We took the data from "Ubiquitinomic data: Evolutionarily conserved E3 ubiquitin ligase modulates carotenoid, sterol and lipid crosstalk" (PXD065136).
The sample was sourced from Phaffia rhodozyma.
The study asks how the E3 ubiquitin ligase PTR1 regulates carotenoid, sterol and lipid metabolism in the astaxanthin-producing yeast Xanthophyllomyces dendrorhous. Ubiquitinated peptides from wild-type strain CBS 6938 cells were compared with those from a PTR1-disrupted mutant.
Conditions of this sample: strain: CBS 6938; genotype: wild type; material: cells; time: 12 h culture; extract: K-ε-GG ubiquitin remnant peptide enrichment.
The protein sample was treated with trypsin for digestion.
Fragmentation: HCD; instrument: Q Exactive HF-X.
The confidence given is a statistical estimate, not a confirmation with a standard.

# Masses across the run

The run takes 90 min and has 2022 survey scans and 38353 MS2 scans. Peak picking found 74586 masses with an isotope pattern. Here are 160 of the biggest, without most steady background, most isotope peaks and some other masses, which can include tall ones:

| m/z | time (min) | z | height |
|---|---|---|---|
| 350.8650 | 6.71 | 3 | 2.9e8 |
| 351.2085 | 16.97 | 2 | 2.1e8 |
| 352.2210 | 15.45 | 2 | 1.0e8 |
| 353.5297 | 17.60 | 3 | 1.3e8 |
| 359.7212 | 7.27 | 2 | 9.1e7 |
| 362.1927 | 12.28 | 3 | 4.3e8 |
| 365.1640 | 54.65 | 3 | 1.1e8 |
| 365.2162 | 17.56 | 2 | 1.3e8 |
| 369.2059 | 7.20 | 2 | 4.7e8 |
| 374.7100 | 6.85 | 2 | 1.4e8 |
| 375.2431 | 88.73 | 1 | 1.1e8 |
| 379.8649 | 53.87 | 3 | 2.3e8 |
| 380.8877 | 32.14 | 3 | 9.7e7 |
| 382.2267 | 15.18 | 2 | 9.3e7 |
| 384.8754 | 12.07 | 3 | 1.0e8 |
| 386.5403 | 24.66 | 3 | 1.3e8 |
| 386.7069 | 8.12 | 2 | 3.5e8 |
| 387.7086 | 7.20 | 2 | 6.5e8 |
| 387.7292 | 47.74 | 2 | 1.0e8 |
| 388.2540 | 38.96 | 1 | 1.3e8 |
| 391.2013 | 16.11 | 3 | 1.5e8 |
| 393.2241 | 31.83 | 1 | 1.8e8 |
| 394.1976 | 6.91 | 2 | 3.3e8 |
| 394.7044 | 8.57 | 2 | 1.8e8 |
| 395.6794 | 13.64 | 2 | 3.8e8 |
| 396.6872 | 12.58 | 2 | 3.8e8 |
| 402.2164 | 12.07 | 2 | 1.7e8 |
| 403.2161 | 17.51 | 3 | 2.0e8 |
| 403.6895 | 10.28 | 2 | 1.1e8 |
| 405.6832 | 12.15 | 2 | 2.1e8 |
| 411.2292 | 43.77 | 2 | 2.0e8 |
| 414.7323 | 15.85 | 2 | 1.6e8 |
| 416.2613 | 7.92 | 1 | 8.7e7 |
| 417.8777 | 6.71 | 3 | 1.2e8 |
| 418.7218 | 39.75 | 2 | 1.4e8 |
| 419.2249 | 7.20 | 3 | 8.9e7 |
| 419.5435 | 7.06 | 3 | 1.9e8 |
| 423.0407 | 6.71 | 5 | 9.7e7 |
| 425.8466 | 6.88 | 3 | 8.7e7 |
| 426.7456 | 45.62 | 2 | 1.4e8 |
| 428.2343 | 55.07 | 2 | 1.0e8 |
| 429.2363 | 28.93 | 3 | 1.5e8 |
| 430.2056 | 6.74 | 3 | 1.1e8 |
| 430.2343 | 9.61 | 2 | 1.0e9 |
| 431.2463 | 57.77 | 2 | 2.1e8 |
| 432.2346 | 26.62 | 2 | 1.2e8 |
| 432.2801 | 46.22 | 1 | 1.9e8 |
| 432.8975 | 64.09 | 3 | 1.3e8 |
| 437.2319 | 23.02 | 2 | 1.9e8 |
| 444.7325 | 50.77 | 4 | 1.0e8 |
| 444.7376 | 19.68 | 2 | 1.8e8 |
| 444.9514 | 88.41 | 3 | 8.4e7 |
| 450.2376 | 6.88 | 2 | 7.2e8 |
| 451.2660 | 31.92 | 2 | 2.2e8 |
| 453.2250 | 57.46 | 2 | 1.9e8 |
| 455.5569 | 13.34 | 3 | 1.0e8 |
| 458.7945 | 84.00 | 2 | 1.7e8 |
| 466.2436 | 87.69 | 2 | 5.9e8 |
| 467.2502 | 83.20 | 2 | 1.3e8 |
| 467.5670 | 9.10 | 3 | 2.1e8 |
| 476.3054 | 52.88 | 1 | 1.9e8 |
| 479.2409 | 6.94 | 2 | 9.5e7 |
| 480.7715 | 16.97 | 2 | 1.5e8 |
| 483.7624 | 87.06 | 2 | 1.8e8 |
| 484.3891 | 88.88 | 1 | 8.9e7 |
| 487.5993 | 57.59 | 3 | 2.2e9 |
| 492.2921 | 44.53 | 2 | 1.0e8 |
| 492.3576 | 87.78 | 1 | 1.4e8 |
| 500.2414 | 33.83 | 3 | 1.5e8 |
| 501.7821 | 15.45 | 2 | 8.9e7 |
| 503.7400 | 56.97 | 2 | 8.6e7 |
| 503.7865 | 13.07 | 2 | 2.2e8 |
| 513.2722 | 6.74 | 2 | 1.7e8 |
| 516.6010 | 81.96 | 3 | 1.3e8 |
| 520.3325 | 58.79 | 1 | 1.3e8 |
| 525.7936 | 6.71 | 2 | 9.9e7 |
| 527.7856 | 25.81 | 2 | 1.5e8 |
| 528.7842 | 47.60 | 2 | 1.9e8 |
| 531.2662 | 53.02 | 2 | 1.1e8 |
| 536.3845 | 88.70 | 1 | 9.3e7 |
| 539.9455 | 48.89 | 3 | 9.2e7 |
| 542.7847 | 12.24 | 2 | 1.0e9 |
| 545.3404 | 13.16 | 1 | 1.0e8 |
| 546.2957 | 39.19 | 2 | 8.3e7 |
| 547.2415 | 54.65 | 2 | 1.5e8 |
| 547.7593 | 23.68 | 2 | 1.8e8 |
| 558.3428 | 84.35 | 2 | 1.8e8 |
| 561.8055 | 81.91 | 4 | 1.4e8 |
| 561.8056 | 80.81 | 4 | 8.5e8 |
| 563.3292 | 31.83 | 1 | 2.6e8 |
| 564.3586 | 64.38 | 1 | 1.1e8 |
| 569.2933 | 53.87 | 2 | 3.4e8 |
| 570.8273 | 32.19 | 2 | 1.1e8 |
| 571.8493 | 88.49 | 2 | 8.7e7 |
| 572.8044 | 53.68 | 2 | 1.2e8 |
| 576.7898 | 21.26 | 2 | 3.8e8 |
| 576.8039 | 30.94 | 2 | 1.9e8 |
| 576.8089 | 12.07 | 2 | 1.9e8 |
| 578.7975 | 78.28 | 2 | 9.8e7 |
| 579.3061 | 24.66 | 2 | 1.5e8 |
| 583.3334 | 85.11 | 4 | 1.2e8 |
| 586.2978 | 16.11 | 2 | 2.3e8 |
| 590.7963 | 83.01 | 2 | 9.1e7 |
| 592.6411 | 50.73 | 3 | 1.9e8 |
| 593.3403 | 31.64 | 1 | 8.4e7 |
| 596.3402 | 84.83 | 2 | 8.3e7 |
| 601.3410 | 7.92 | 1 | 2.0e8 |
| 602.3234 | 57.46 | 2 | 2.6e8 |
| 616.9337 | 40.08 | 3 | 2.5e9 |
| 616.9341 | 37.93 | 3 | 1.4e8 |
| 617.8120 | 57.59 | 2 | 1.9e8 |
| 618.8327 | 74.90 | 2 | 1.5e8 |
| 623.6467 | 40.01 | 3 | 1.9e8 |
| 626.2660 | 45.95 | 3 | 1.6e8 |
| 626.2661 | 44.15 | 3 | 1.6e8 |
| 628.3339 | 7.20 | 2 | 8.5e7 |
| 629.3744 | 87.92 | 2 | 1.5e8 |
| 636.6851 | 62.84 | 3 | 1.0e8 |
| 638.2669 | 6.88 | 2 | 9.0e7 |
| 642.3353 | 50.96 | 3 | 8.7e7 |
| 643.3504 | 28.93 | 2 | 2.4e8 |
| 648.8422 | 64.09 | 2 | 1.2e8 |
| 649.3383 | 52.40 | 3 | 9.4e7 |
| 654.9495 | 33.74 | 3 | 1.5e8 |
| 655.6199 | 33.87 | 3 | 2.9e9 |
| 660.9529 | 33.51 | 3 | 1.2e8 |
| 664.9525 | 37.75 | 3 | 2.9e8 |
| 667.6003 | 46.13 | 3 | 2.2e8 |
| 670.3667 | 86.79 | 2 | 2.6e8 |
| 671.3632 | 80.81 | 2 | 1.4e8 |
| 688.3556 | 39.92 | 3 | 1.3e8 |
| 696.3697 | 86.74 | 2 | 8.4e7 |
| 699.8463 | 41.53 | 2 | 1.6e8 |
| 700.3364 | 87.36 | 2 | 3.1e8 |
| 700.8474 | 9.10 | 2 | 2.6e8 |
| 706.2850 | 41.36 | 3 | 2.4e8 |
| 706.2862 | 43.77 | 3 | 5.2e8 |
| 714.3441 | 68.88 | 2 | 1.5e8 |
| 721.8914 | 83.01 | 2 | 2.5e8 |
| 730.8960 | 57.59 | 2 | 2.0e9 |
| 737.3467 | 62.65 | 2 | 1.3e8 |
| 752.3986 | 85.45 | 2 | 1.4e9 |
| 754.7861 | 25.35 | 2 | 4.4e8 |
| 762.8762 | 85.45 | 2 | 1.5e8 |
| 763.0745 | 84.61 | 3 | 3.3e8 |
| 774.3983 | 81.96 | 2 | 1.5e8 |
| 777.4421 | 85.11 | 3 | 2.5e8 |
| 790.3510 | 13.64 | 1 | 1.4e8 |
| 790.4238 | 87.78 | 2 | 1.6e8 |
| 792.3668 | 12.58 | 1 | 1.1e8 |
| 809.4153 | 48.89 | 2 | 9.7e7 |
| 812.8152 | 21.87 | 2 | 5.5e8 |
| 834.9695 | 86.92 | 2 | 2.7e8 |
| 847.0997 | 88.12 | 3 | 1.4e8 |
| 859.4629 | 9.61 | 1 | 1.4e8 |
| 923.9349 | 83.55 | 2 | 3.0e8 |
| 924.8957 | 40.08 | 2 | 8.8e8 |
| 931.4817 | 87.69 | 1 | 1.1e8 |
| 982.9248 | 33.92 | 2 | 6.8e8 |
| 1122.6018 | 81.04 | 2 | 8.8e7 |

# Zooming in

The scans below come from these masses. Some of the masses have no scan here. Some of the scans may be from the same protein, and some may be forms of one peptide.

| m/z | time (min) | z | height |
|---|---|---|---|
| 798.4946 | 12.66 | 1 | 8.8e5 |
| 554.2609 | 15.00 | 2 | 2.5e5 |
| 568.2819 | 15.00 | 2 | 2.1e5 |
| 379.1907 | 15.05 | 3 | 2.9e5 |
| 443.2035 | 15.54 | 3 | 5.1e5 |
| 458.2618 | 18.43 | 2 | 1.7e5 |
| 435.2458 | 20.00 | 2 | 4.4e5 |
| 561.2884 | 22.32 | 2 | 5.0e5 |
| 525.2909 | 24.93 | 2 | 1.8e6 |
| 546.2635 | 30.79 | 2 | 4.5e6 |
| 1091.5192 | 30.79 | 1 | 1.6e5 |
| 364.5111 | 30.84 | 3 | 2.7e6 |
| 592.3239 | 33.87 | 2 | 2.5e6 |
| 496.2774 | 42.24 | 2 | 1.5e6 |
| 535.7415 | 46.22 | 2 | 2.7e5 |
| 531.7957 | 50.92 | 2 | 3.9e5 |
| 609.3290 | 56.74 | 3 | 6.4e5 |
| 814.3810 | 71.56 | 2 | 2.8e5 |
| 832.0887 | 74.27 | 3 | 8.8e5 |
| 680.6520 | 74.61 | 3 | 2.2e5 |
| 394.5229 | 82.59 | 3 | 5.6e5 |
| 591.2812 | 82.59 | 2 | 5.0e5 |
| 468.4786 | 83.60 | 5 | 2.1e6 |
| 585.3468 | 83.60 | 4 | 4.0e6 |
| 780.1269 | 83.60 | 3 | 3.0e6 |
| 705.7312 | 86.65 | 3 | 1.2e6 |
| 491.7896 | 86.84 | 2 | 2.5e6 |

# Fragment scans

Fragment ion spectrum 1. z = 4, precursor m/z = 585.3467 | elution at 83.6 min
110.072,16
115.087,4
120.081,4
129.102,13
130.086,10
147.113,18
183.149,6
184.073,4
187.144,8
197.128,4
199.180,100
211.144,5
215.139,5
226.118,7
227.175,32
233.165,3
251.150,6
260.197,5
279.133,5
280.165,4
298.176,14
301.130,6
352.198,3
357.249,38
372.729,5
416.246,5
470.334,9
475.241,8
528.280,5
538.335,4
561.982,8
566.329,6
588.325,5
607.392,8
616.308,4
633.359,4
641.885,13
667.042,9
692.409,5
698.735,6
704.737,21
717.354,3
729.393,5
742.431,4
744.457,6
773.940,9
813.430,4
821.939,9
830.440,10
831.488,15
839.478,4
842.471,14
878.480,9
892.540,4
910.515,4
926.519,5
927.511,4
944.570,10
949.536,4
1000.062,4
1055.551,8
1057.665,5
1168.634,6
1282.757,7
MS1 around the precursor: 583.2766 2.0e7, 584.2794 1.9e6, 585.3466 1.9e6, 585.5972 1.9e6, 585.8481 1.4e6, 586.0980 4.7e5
Peaks accounted for:
  147.113 y1
  260.197 y2
  357.249 y3
  470.334 y4
  607.392 y5
  744.457 y6
  372.729 y6++
  831.488 y7
  416.246 y7++
  944.570 y8
  1282.757 y11
  641.885 y11++
  692.409 y12++
  773.940 y13++
  842.471 y14++
  561.982 y14+++
  949.536 y16++
  633.359 y16+++
  1000.062 y17++
  667.042 y17+++
  704.737 y18+++
  742.431 y19+++
  227.175 b2
  129.102 y1-H2O
  130.086 y1-NH3
  199.180 a2
  183.149 LP-CO internal
  187.144 LT-CO internal
  197.128 LT-H2O internal
  211.144 LP internal
  215.139 LT internal
  226.118 PQ internal
  251.150 LH internal
  301.130 HY internal
  352.198 TLH internal
  475.241 LSHH internal
  110.072 immonium H
Sequences that fit: {"IILTTLHYTPQLLSHHLPLK": "99%"}
Protein: Noc2-domain-containing protein (A0A0F7SXM1, Phaffia rhodozyma)

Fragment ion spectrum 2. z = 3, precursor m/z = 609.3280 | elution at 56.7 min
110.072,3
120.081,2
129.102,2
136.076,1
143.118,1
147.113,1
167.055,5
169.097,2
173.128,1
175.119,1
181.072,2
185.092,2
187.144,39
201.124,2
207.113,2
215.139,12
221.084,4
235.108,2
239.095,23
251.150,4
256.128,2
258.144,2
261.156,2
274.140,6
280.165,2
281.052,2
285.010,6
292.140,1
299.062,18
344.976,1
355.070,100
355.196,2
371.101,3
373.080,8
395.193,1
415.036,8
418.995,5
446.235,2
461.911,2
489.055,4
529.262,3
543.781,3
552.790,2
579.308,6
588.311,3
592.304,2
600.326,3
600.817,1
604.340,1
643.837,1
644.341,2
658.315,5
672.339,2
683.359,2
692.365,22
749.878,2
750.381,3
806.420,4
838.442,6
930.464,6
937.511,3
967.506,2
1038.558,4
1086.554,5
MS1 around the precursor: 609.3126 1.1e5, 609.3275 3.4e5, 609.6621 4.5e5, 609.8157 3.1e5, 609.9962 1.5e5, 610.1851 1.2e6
Peaks accounted for:
  147.113 y1
  261.156 y3
  446.235 y5
  658.315 y7
  930.464 y10
  1086.554 y12
  543.781 y12++
  600.326 y13++
  643.837 y14++
  692.365 y15++
  749.878 y16++
  806.420 y17++
  215.139 b2
  129.102 y1-H2O
  683.359 y15-H2O++
  187.144 a2
  258.144 SLG internal
  355.196 PSLG internal
  644.341 y14++ 13C
  750.381 y16++ 13C
Sequences that fit: {"TILDPSLGVGSKPDGQGGK": "99%"}
Protein: Uncharacterized protein (A0A0F7SRG6, Phaffia rhodozyma)

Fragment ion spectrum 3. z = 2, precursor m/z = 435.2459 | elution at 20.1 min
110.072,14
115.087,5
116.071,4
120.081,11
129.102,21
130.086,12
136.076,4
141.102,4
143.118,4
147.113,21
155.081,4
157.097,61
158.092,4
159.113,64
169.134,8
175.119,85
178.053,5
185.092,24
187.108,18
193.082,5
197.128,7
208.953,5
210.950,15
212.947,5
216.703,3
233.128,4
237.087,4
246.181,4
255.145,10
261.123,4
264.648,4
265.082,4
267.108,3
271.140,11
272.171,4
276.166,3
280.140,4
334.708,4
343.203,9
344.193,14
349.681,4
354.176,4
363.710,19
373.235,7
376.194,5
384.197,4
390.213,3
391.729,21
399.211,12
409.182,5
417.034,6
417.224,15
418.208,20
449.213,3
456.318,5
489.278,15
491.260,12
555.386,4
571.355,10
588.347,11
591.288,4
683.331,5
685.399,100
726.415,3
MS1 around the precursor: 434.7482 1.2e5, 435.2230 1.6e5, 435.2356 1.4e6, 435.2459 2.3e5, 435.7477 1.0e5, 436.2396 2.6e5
Peaks accounted for:
  175.119 y1
  376.194 y3
  489.278 y4
  588.347 y5
  685.399 y6
  343.203 y6++
  391.729 y7++
  185.092 b2
  158.092 y1-NH3
  157.097 a2
  169.134 PV-CO internal
  197.128 PV internal
Sequences that fit: {"SPPVISNR": "95%"}
Protein: Uncharacterized protein (A0A0F7SJ91, Phaffia rhodozyma)

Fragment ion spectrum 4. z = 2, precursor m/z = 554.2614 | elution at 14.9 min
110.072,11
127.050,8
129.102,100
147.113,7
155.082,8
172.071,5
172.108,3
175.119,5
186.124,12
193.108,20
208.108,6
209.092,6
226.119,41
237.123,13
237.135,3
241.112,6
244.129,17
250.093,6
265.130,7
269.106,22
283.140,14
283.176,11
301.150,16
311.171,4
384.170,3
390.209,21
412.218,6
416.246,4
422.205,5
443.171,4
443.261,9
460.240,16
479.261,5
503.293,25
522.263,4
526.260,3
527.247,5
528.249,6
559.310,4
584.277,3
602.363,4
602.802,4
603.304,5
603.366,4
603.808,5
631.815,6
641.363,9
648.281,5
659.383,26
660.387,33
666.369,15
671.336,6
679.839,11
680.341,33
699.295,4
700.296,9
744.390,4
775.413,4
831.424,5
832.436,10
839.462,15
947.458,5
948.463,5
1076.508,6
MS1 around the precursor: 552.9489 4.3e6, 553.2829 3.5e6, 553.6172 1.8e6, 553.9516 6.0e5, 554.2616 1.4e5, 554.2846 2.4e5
Peaks accounted for:
  147.113 y1
  460.240 y4
  559.310 y5
  422.205 y7++
  648.281 b5
  129.102 y1-H2O
  244.129 y2-H2O
  390.209 y7-CH4SO++
  237.123 a2
  522.263 parent-CH4SO++
  110.072 immonium H
Sequences that fit: {"TYM[Oxidation]HVPTDK": "90%"}
Protein: Pre-mRNA-processing factor 17 (A0A0F7SRN1, Phaffia rhodozyma)

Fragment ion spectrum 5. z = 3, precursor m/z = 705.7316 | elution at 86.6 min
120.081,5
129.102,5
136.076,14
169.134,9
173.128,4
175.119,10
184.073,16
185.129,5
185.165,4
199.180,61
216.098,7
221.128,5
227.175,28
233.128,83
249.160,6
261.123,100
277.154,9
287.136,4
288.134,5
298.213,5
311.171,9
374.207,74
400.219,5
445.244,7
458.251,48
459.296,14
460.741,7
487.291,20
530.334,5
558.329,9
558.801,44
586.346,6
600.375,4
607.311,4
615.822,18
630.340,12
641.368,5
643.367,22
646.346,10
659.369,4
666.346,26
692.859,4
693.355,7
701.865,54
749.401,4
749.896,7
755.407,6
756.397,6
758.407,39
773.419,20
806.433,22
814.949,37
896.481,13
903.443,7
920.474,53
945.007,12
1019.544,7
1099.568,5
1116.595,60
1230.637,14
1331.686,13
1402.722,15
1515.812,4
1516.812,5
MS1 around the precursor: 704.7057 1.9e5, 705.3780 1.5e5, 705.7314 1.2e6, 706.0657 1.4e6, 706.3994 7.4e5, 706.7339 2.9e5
Peaks accounted for:
  175.119 y1
  458.251 y3
  586.346 y4
  643.367 y5
  806.433 y6
  920.474 y7
  460.741 y7++
  1019.544 y8
  1116.595 y9
  558.801 y9++
  1230.637 y10
  615.822 y10++
  1331.686 y11
  666.346 y11++
  1402.722 y12
  701.865 y12++
  1515.812 y13
  758.407 y13++
  814.949 y14++
  896.481 y15++
  945.007 y16++
  630.340 y16+++
  227.175 b2
  487.291 b4
  600.375 b5
  903.443 y7-NH3
  1099.568 y9-NH3
  607.311 y10-NH3++
  692.859 y12-H2O++
  693.355 y12-NH3++
  749.401 y13-H2O++
  749.896 y13-NH3++
  199.180 a2
  459.296 a4
  185.129 IA internal
  216.098 TN internal
  233.128 PY-CO internal
  249.160 YL-CO internal
  261.123 PY internal
  277.154 YL internal
  287.136 ATN internal
  298.213 LIA internal
  311.171 NPV internal
  374.207 LPY internal
  400.219 IATN internal
  558.329 PYLIA internal
  136.076 immonium Y
  1516.812 y13 13C
Sequences that fit: {"LLPYLIATNPVNYGKPWR": "99%"}
Protein: 18S rRNA aminocarboxypropyltransferase (TSR3, A0A0F7SPN3, Phaffia rhodozyma)

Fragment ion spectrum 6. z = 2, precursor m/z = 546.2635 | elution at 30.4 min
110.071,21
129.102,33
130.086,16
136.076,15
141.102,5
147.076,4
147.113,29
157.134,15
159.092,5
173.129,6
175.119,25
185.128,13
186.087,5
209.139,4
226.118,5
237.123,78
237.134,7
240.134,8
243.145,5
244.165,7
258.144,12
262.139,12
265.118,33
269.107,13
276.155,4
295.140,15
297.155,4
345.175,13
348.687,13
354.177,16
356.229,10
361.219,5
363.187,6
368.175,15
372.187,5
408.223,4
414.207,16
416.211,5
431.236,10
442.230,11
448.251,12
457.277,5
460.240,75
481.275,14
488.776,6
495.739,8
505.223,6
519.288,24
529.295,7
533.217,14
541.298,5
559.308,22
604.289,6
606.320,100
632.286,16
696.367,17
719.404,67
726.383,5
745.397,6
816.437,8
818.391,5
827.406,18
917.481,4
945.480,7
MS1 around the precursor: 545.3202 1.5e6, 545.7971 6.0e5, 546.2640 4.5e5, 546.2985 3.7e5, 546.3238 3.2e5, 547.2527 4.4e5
Against scan 4, this peptide measures about 16.00 Da lighter. The peaks in common include scan 4's y1, y4 and y5. Moved by the same mass, divided by the ion's charge: that scan's b5 to 632.286, y7++ to 414.207.
Peaks accounted for:
  147.113 y1
  262.139 y2
  363.187 y3
  460.240 y4
  559.308 y5
  696.367 y6
  348.687 y6++
  827.406 y7
  414.207 y7++
  495.739 y8++
  265.118 b2
  533.217 b4
  632.286 b5
  129.102 y1-H2O
  130.086 y1-NH3
  345.175 y3-H2O
  442.230 y4-H2O
  541.298 y5-H2O
  237.123 a2
  505.223 a4
  604.289 a5
  209.139 HV-CO internal
  237.134 HV internal
  269.107 MH internal
  368.175 MHV internal
  110.071 immonium H
  136.076 immonium Y
Sequences that fit: {"TYMHVPTDK": "99%"}
Protein: Pre-mRNA-processing factor 17 (A0A0F7SRN1, Phaffia rhodozyma)

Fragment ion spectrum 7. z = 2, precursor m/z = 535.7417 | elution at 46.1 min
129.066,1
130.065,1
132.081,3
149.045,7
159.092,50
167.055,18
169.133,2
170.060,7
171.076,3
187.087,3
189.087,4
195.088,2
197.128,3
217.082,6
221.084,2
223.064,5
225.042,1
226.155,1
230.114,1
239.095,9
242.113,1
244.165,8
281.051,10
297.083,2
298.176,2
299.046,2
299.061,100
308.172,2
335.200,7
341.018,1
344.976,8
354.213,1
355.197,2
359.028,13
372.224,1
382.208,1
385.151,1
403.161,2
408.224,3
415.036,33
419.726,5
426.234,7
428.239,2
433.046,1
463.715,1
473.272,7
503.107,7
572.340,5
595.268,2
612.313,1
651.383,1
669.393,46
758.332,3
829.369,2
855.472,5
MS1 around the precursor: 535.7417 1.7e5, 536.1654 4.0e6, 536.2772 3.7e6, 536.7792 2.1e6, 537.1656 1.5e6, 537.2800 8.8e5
Peaks accounted for:
  595.268 y5
  758.332 y6
  829.369 y7
  463.715 y8++
  242.113 b3
Sequences that fit: {"SGPAYSAMMR": "90%"}
Protein: Transcription initiation factor IIF subunit beta (A0A0F7SQK5, Phaffia rhodozyma)
Probable co-eluting peptide: TDWPVTQPK (2+, m/z 536.28): b2 217.082, y2 244.165, y3 372.224, b3 403.161, y4 473.272, y5 572.340, y6 669.393, y7 855.472

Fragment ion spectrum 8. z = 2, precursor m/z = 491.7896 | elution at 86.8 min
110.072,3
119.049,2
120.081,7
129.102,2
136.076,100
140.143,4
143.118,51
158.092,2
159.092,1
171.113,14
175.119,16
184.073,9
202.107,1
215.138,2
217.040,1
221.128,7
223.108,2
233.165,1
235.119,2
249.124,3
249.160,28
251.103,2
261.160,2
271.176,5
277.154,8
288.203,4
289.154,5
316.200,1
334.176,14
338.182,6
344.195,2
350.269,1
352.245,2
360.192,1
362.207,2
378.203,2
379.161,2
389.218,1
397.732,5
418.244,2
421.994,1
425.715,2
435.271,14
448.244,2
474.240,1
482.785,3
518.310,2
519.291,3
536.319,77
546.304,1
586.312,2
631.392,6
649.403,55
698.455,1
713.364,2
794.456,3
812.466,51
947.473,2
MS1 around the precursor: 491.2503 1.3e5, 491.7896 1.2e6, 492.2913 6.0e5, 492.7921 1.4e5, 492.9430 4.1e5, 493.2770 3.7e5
Peaks accounted for:
  175.119 y1
  288.203 y2
  435.271 y3
  536.319 y4
  649.403 y5
  812.466 y6
  171.113 b2
  334.176 b3
  158.092 y1-NH3
  271.176 y2-NH3
  418.244 y3-NH3
  518.310 y4-H2O
  519.291 y4-NH3
  631.392 y5-H2O
  316.200 y5-H2O++
  794.456 y6-H2O
  397.732 y6-H2O++
  143.118 a2
  482.785 parent-H2O++
  215.138 LT internal
  221.128 TF-CO internal
  233.165 FL-CO internal
  249.124 TF internal
  249.160 LY-CO internal
  261.160 FL internal
  277.154 LY internal
  344.195 LTF-H2O internal
  360.192 YLT-H2O internal
  362.207 LTF internal
  378.203 YLT internal
  120.081 immonium F
  136.076 immonium Y
Sequences that fit: {"GLYLTFLR": "99%"}
Protein: Noc2-domain-containing protein (A0A0F7SXM1, Phaffia rhodozyma)

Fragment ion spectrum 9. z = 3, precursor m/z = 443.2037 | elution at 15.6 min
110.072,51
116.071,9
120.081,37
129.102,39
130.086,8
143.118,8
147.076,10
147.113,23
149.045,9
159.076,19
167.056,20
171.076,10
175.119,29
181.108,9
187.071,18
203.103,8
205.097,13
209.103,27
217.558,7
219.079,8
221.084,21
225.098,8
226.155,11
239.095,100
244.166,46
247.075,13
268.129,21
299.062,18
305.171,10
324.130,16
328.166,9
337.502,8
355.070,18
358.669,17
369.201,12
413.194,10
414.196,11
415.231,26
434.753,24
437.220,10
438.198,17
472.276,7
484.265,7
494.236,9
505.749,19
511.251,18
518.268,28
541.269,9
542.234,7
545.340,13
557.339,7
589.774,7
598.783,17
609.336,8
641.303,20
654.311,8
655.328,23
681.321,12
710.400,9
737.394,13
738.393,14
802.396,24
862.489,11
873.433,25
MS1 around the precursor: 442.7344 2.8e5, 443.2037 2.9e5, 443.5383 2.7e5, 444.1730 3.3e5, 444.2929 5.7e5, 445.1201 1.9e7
Peaks accounted for:
  175.119 y1
  518.268 y4
  655.328 y5
  328.166 y5++
  802.396 y6
  873.433 y7
  437.220 y7++
  505.749 y8++
  337.502 y8+++
  541.269 y9++
  598.783 y10++
  247.075 b2
  589.774 y10-H2O++
  219.079 a2
  324.130 DAH internal
  110.072 immonium H
  120.081 immonium F
Sequences that fit: {"MDAHAFHSQQR": "99%"}
Protein: Pre-mRNA-processing factor 17 (A0A0F7SRN1, Phaffia rhodozyma)
Probable co-eluting peptide: FGAHVEPK (2+, m/z 442.73): y1 147.113, b2 205.097, y2 244.166, b4 413.194, y4 472.276, y5 609.336, b6 641.303, y7 737.394

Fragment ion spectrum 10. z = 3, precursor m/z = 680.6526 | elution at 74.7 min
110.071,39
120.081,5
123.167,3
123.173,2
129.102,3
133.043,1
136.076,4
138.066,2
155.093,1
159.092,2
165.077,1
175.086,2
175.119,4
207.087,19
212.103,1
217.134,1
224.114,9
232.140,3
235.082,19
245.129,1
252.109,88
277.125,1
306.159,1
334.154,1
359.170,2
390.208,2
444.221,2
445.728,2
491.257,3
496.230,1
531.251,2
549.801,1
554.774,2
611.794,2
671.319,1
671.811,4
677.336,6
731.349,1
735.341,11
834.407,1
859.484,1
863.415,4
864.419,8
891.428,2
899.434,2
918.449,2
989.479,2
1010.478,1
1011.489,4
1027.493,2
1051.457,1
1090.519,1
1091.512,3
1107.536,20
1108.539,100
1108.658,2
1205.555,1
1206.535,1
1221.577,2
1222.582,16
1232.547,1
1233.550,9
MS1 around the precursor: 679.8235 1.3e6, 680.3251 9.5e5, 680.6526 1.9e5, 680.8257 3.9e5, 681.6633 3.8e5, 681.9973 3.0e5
Peaks accounted for:
  175.119 y1
  232.140 y2
  444.221 y4
  531.251 y5
  735.341 y7
  834.407 y8
  891.428 y9
  1051.457 y10
  918.449 b9
  989.479 b10
  1206.535 b12
  359.170 y7-H2O++
  496.230 b5-H2O
  110.071 immonium H
  120.081 immonium F
  133.043 immonium C(cam)
  136.076 immonium Y
Sequences that fit: {"FAGHTIAGYAC[Carbamidomethyl]GVGFSPDGR": "90%"}
Protein: Pre-mRNA-processing factor 17 (A0A0F7SRN1, Phaffia rhodozyma)

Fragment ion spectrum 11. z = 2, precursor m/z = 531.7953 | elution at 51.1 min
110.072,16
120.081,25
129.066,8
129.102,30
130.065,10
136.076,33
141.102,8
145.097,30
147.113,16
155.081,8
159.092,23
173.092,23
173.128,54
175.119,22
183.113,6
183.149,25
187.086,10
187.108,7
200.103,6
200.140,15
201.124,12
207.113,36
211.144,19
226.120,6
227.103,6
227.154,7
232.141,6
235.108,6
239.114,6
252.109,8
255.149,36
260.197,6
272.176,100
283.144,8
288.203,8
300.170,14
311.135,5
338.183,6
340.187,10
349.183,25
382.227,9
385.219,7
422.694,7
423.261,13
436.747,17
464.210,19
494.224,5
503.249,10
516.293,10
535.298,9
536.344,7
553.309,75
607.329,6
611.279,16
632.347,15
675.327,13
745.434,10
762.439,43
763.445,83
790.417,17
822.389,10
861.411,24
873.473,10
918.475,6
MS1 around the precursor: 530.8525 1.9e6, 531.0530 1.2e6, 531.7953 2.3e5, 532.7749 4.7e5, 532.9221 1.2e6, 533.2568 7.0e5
Peaks accounted for:
  147.113 y1
  260.197 y2
  423.261 y3
  536.344 y4
  762.439 y6
  173.092 b2
  129.102 y1-H2O
  873.473 y7-NH3
  436.747 y7-H2O++
  155.081 b2-H2O
  283.144 b3-H2O
  145.097 a2
  136.076 immonium Y
Sequences that fit: {"TAQPEIYLK": "99%"}
Protein: Transcription initiation factor IIF subunit beta (A0A0F7SQK5, Phaffia rhodozyma)

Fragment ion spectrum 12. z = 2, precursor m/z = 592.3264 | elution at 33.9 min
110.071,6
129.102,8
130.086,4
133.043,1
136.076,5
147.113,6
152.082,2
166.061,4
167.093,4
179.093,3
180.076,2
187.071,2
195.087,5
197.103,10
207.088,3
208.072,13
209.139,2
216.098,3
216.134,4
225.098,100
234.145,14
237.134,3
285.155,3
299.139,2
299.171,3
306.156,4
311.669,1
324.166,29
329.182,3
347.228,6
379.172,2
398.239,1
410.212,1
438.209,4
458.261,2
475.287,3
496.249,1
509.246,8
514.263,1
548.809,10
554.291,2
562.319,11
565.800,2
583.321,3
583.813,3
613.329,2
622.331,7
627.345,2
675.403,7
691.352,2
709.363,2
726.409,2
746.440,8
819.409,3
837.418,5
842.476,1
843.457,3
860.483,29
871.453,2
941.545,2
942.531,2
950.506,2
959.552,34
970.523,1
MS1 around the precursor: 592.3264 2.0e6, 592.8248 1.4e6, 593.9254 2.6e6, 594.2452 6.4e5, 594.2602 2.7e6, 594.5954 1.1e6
Peaks accounted for:
  147.113 y1
  234.145 y2
  347.228 y3
  475.287 y4
  562.319 y5
  675.403 y6
  746.440 y7
  860.483 y8
  959.552 y9
  548.809 y10++
  225.098 b2
  324.166 b3
  438.209 b4
  509.246 b5
  622.331 b6
  311.669 b6++
  709.363 b7
  837.418 b8
  950.506 b9
  129.102 y1-H2O
  130.086 y1-NH3
  216.134 y2-H2O
  458.261 y4-NH3
  842.476 y8-H2O
  843.457 y8-NH3
  941.545 y9-H2O
  942.531 y9-NH3
  207.088 b2-H2O
  306.156 b3-H2O
  691.352 b7-H2O
  819.409 b8-H2O
  410.212 b8-H2O++
  197.103 a2
  583.321 parent-H2O++
  583.813 parent-NH3++
  209.139 HV-CO internal
  216.098 SQ internal
  237.134 HV internal
  285.155 VNA internal
  299.171 NAL internal
  329.182 LSQ internal
  398.239 VNAL internal
  110.071 immonium H
Sequences that fit: {"SHVNALSQLSK": "99%"}
Protein: Noc2-domain-containing protein (A0A0F7SXM1, Phaffia rhodozyma)

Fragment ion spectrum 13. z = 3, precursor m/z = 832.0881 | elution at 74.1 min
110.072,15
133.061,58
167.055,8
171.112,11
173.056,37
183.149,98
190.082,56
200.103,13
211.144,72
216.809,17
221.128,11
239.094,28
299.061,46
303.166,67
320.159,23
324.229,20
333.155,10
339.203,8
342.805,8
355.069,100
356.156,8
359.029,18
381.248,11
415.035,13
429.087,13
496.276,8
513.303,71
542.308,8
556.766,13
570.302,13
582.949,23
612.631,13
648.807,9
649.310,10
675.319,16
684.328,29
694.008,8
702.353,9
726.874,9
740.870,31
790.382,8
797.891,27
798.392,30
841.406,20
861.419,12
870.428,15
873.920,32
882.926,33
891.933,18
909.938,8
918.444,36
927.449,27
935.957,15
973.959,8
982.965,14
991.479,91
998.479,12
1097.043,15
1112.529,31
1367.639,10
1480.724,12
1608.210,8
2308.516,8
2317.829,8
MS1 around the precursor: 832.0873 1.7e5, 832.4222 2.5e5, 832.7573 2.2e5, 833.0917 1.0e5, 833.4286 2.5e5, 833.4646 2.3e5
Peaks accounted for:
  133.061 y1
  190.082 y2
  303.166 y3
  513.303 y5
  320.159 b3
  570.302 b5
  790.382 b7
  861.419 b8
  998.479 b9
  1112.529 b10
  556.766 b10++
  648.807 b12++
  1367.639 b13
  684.328 b13++
  1480.724 b14
  740.870 b14++
  797.891 b15++
  841.406 b16++
  891.933 b17++
  927.449 b18++
  991.479 b19++
  173.056 y2-NH3
  496.276 y5-NH3
  675.319 b13-H2O++
  882.926 b17-H2O++
  918.444 b18-H2O++
  982.965 b19-NH3++
  221.128 a2
  542.308 a5
  171.112 IG internal
  183.149 PI-CO internal
  200.103 AQ internal
  211.144 PI internal
  324.229 PII internal
  339.203 QPI internal
  381.248 PIIG internal
  110.072 immonium H
  649.310 b12++ 13C
  798.392 b15++ 13C
Sequences that fit: {"TFAIHGYAHNPSAINSTAQPIIGN": "99%"}
Protein: Pre-mRNA-processing factor 17 (A0A0F7SRN1, Phaffia rhodozyma)

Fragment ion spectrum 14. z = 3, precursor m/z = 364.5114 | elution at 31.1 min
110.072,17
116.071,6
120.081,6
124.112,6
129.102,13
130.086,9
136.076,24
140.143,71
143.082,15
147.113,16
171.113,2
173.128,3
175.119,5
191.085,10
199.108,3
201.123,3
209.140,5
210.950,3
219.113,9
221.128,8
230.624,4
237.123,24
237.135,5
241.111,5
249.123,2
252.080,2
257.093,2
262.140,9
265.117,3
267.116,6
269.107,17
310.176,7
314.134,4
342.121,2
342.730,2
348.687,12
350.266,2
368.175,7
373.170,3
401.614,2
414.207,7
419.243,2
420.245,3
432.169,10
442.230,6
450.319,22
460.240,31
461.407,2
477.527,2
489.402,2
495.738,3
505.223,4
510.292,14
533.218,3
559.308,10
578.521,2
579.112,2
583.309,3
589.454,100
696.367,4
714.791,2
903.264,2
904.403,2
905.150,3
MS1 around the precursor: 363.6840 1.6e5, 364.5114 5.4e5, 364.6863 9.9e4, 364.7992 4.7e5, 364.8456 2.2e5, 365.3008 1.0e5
The same neutral mass as scan 6, in a different charge state. The peaks in common include scan 6's y1, y2, y4, y5, y6, y6++, y7++ and y8++.
Peaks accounted for:
  147.113 y1
  262.140 y2
  460.240 y4
  230.624 y4++
  559.308 y5
  696.367 y6
  348.687 y6++
  414.207 y7++
  495.738 y8++
  265.117 b2
  533.218 b4
  267.116 b4++
  129.102 y1-H2O
  130.086 y1-NH3
  442.230 y4-H2O
  237.123 a2
  505.223 a4
  314.134 PTD internal
  368.175 MHV internal
  432.169 YMH internal
  110.072 immonium H
  136.076 immonium Y
Sequences that fit: {"TYMHVPTDK": "99%"}
Protein: Pre-mRNA-processing factor 17 (A0A0F7SRN1, Phaffia rhodozyma)

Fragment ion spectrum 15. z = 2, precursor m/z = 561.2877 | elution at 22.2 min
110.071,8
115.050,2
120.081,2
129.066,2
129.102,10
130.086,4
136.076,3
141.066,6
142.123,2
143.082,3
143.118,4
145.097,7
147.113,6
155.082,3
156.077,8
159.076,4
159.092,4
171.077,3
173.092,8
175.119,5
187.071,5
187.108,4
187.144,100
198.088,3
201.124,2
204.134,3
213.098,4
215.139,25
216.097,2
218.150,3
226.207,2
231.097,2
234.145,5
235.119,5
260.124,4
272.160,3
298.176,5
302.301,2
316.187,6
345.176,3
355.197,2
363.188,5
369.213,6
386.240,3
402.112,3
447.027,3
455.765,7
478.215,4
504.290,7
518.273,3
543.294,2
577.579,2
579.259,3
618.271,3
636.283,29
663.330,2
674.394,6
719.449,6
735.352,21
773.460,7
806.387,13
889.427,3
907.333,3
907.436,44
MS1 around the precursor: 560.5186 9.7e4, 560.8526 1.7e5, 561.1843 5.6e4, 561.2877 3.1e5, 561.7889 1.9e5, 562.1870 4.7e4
Peaks accounted for:
  147.113 y1
  234.145 y2
  363.188 y3
  478.215 y4
  579.259 y5
  636.283 y6
  735.352 y7
  806.387 y8
  907.436 y9
  215.139 b2
  316.187 b3
  129.102 y1-H2O
  130.086 y1-NH3
  345.176 y3-H2O
  618.271 y6-H2O
  889.427 y9-H2O
  298.176 b3-H2O
  369.213 b4-H2O
  187.144 a2
  141.066 GT-H2O internal
  145.097 TA-CO internal
  155.082 TA-H2O internal
  159.076 GT internal
  173.092 TA internal
  272.160 TAV internal
Sequences that fit: {"TITAVGTDESK": "99%"}
Protein: Uncharacterized protein (A0A0F7SRG6, Phaffia rhodozyma)

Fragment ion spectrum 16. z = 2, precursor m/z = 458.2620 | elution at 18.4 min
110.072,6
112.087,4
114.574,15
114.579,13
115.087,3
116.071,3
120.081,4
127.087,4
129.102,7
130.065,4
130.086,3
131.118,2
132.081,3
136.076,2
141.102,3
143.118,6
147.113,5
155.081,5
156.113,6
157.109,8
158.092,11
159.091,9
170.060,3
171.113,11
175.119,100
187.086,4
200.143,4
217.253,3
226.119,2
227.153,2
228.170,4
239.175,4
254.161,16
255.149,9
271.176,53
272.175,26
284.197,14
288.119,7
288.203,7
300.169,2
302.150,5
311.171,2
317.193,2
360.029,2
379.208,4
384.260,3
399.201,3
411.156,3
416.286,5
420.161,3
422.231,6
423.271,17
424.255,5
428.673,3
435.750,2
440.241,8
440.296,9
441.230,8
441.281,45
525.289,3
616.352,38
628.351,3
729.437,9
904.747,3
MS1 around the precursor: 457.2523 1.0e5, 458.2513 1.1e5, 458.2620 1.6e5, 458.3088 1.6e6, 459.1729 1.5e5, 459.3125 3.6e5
Peaks accounted for:
  175.119 y1
  317.193 y3
  616.352 y5
  729.437 y6
  300.169 b2
  157.109 y1-H2O
  158.092 y1-NH3
  272.175 a2
  112.087 immonium R-NH3
  159.091 immonium W
Sequences that fit: {"WIGK[GG]AAR": "95%"}
Protein: Spermidine/spermine synthases family (A0A0F7SRE4, Phaffia rhodozyma)

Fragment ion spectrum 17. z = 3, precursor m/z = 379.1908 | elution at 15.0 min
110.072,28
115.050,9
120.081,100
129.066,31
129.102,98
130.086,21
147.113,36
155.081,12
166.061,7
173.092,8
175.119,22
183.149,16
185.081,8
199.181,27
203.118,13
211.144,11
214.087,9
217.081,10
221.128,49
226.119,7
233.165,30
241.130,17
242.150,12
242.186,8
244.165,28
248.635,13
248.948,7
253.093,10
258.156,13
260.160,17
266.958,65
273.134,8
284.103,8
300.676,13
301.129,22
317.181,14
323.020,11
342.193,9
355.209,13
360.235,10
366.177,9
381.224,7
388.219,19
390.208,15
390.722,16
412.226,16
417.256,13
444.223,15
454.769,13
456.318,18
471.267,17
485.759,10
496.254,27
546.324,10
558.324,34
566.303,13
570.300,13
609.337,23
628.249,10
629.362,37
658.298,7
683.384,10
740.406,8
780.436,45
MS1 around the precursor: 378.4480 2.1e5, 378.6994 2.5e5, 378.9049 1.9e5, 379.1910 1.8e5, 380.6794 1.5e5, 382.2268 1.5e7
Peaks accounted for:
  147.113 y1
  546.324 y5
  683.384 y6
  342.193 y6++
  740.406 y7
  444.223 y8++
  129.102 y1-H2O
  130.086 y1-NH3
  242.186 y2-H2O
  412.226 y8-CH4SO++
  221.128 a2
  110.072 immonium H
  120.081 immonium F
Sequences that fit: {"TFM[Oxidation]GHSQAIK": "99%"}
Protein: Pre-mRNA-processing factor 17 (A0A0F7SRN1, Phaffia rhodozyma)

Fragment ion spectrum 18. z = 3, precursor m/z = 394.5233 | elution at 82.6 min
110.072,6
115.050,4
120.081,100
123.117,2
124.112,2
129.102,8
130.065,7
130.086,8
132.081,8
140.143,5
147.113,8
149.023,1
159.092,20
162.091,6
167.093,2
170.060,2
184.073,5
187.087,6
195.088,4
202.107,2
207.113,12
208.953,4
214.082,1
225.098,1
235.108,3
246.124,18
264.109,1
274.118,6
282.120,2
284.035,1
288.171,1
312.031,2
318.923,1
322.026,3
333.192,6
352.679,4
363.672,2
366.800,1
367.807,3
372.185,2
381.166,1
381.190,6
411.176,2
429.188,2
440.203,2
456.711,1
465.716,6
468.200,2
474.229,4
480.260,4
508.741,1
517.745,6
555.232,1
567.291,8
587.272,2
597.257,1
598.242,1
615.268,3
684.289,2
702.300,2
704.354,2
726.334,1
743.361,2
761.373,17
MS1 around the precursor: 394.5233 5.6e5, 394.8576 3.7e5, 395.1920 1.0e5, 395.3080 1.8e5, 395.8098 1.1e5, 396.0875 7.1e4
Peaks accounted for:
  147.113 y1
  333.192 y2
  480.260 y3
  567.291 y4
  704.354 y5
  352.679 y5++
  761.373 y6
  381.190 y6++
  474.229 y7++
  517.745 y8++
  235.108 b2
  615.268 b5
  702.300 b6
  129.102 y1-H2O
  130.086 y1-NH3
  743.361 y6-H2O
  372.185 y6-H2O++
  465.716 y7-NH3++
  508.741 y8-H2O++
  597.257 b5-H2O
  684.289 b6-H2O
  207.113 a2
  587.272 a5
  167.093 GH-CO internal
  195.088 GH internal
  225.098 HS internal
  246.124 SW-CO internal
  264.109 GHS-H2O internal
  274.118 SW internal
  282.120 GHS internal
  381.166 WGH internal
  429.188 GHSF internal
  468.200 SWGH internal
  110.072 immonium H
  120.081 immonium F
  159.092 immonium W
Sequences that fit: {"FSWGHSFWK": "99%"}
Protein: 18S rRNA aminocarboxypropyltransferase (TSR3, A0A0F7SPN3, Phaffia rhodozyma)

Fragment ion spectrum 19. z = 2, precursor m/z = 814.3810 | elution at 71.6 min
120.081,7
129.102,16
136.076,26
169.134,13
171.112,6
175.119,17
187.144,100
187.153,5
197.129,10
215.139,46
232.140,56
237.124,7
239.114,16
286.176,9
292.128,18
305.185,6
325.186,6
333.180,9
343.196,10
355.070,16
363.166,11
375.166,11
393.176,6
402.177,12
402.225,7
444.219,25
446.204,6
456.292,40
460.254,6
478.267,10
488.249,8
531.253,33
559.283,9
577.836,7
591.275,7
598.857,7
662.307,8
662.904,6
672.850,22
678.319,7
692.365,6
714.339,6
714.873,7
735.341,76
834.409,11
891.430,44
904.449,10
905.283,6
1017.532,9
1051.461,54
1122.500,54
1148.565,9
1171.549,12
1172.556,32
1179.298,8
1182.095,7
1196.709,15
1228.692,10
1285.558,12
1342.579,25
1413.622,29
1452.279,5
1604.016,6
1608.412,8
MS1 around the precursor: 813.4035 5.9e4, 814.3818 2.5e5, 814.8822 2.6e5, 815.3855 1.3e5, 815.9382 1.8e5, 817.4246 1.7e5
Against scan 10, the neutral mass is about 412.19 Da lighter. The peaks in common include that scan's y1, y2, y4, y5, y7, y8, y9 and y10.
Peaks accounted for:
  175.119 y1
  232.140 y2
  444.219 y4
  531.253 y5
  678.319 y6
  735.341 y7
  834.409 y8
  891.430 y9
  1051.461 y10
  1122.500 y11
  1285.558 y12
  1342.579 y13
  1413.622 y14
  215.139 b2
  286.176 b3
  343.196 b4
  197.129 b2-H2O
  325.186 b4-H2O
  488.249 b5-H2O
  559.283 b6-H2O
  187.144 a2
  292.128 AGY internal
  363.166 AGYA internal
  120.081 immonium F
  136.076 immonium Y
Sequences that fit: {"TIAGYAC[Carbamidomethyl]GVGFSPDGR": "99%"}
Protein: Pre-mRNA-processing factor 17 (A0A0F7SRN1, Phaffia rhodozyma)

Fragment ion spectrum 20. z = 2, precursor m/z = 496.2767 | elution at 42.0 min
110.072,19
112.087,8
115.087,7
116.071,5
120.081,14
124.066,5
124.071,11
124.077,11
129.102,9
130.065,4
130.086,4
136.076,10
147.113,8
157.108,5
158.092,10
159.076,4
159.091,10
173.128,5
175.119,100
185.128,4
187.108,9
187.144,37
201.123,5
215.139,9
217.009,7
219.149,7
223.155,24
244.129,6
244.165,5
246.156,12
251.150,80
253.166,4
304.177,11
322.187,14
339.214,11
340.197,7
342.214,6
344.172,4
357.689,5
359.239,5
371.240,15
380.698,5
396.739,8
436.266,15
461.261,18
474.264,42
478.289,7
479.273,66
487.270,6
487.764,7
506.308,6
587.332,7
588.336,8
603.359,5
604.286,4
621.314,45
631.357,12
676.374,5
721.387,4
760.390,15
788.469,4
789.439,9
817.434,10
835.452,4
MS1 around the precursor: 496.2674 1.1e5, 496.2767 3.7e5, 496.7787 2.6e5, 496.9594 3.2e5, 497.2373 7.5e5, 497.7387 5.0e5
Peaks accounted for: no ion series assigned
Sequences that fit: unknown

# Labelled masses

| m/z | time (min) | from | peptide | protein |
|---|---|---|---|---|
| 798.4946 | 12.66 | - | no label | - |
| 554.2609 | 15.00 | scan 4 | TYM[Oxidation]HVPTDK | Pre-mRNA-processing factor 17 (A0A0F7SRN1) |
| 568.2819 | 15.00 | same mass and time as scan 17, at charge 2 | TFM[Oxidation]GHSQAIK | Pre-mRNA-processing factor 17 (A0A0F7SRN1) |
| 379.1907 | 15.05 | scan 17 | TFM[Oxidation]GHSQAIK | Pre-mRNA-processing factor 17 (A0A0F7SRN1) |
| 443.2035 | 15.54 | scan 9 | MDAHAFHSQQR | Pre-mRNA-processing factor 17 (A0A0F7SRN1) |
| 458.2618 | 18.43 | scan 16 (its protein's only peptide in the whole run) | WIGK[GG]AAR | Spermidine/spermine synthases family (A0A0F7SRE4) (rests on one peptide) |
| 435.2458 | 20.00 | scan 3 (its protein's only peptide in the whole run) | SPPVISNR | Uncharacterized protein (A0A0F7SJ91) (rests on one peptide) |
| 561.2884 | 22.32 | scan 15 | TITAVGTDESK | Uncharacterized protein (A0A0F7SRG6) |
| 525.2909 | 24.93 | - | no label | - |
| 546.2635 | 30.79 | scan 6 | TYMHVPTDK | Pre-mRNA-processing factor 17 (A0A0F7SRN1) |
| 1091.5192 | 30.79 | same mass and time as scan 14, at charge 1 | TYMHVPTDK | Pre-mRNA-processing factor 17 (A0A0F7SRN1) |
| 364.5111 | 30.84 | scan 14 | TYMHVPTDK | Pre-mRNA-processing factor 17 (A0A0F7SRN1) |
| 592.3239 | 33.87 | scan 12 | SHVNALSQLSK | Noc2-domain-containing protein (A0A0F7SXM1) |
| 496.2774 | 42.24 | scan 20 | no label | - |
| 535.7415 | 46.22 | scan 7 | SGPAYSAMMR | Transcription initiation factor IIF subunit beta (A0A0F7SQK5) |
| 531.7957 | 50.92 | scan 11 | TAQPEIYLK | Transcription initiation factor IIF subunit beta (A0A0F7SQK5) |
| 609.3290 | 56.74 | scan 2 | TILDPSLGVGSKPDGQGGK | Uncharacterized protein (A0A0F7SRG6) |
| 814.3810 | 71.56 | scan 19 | TIAGYAC[Carbamidomethyl]GVGFSPDGR | Pre-mRNA-processing factor 17 (A0A0F7SRN1) |
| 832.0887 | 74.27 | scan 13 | TFAIHGYAHNPSAINSTAQPIIGN | Pre-mRNA-processing factor 17 (A0A0F7SRN1) |
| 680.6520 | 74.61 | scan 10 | FAGHTIAGYAC[Carbamidomethyl]GVGFSPDGR | Pre-mRNA-processing factor 17 (A0A0F7SRN1) |
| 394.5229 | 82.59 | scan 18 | FSWGHSFWK | TSR3 |
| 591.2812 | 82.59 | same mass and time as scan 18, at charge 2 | FSWGHSFWK | TSR3 |
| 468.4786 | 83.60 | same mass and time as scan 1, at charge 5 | IILTTLHYTPQLLSHHLPLK | Noc2-domain-containing protein (A0A0F7SXM1) |
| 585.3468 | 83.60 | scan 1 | IILTTLHYTPQLLSHHLPLK | Noc2-domain-containing protein (A0A0F7SXM1) |
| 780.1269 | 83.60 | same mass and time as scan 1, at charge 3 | IILTTLHYTPQLLSHHLPLK | Noc2-domain-containing protein (A0A0F7SXM1) |
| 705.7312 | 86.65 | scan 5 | LLPYLIATNPVNYGKPWR | TSR3 |
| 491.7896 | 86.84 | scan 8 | GLYLTFLR | Noc2-domain-containing protein (A0A0F7SXM1) |

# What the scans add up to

- Scans 1, 8 and 12: 3 peptides of Noc2-domain-containing protein (A0A0F7SXM1, Phaffia rhodozyma). These scans cover residues 126-136, 298-317 and 428-435 of its 784 residues.
- Scans 2 and 15: 2 peptides of Uncharacterized protein (A0A0F7SRG6, Phaffia rhodozyma). These scans cover residues 86-115 of its 150 residues.
- Scans 4, 6, 9, 10, 13, 14, 17 and 19: 6 peptides of Pre-mRNA-processing factor 17 (A0A0F7SRN1, Phaffia rhodozyma). These scans cover residues 124-158, 266-274, 340-349 and 514-533 of its 591 residues.
- Scans 5 and 18: 2 peptides of 18S rRNA aminocarboxypropyltransferase (TSR3, A0A0F7SPN3, Phaffia rhodozyma). These scans cover residues 189-206 and 233-241 of its 244 residues.
- Scans 7 and 11: 2 peptides of Transcription initiation factor IIF subunit beta (A0A0F7SQK5, Phaffia rhodozyma). These scans cover residues 152-161 and 255-263 of its 354 residues.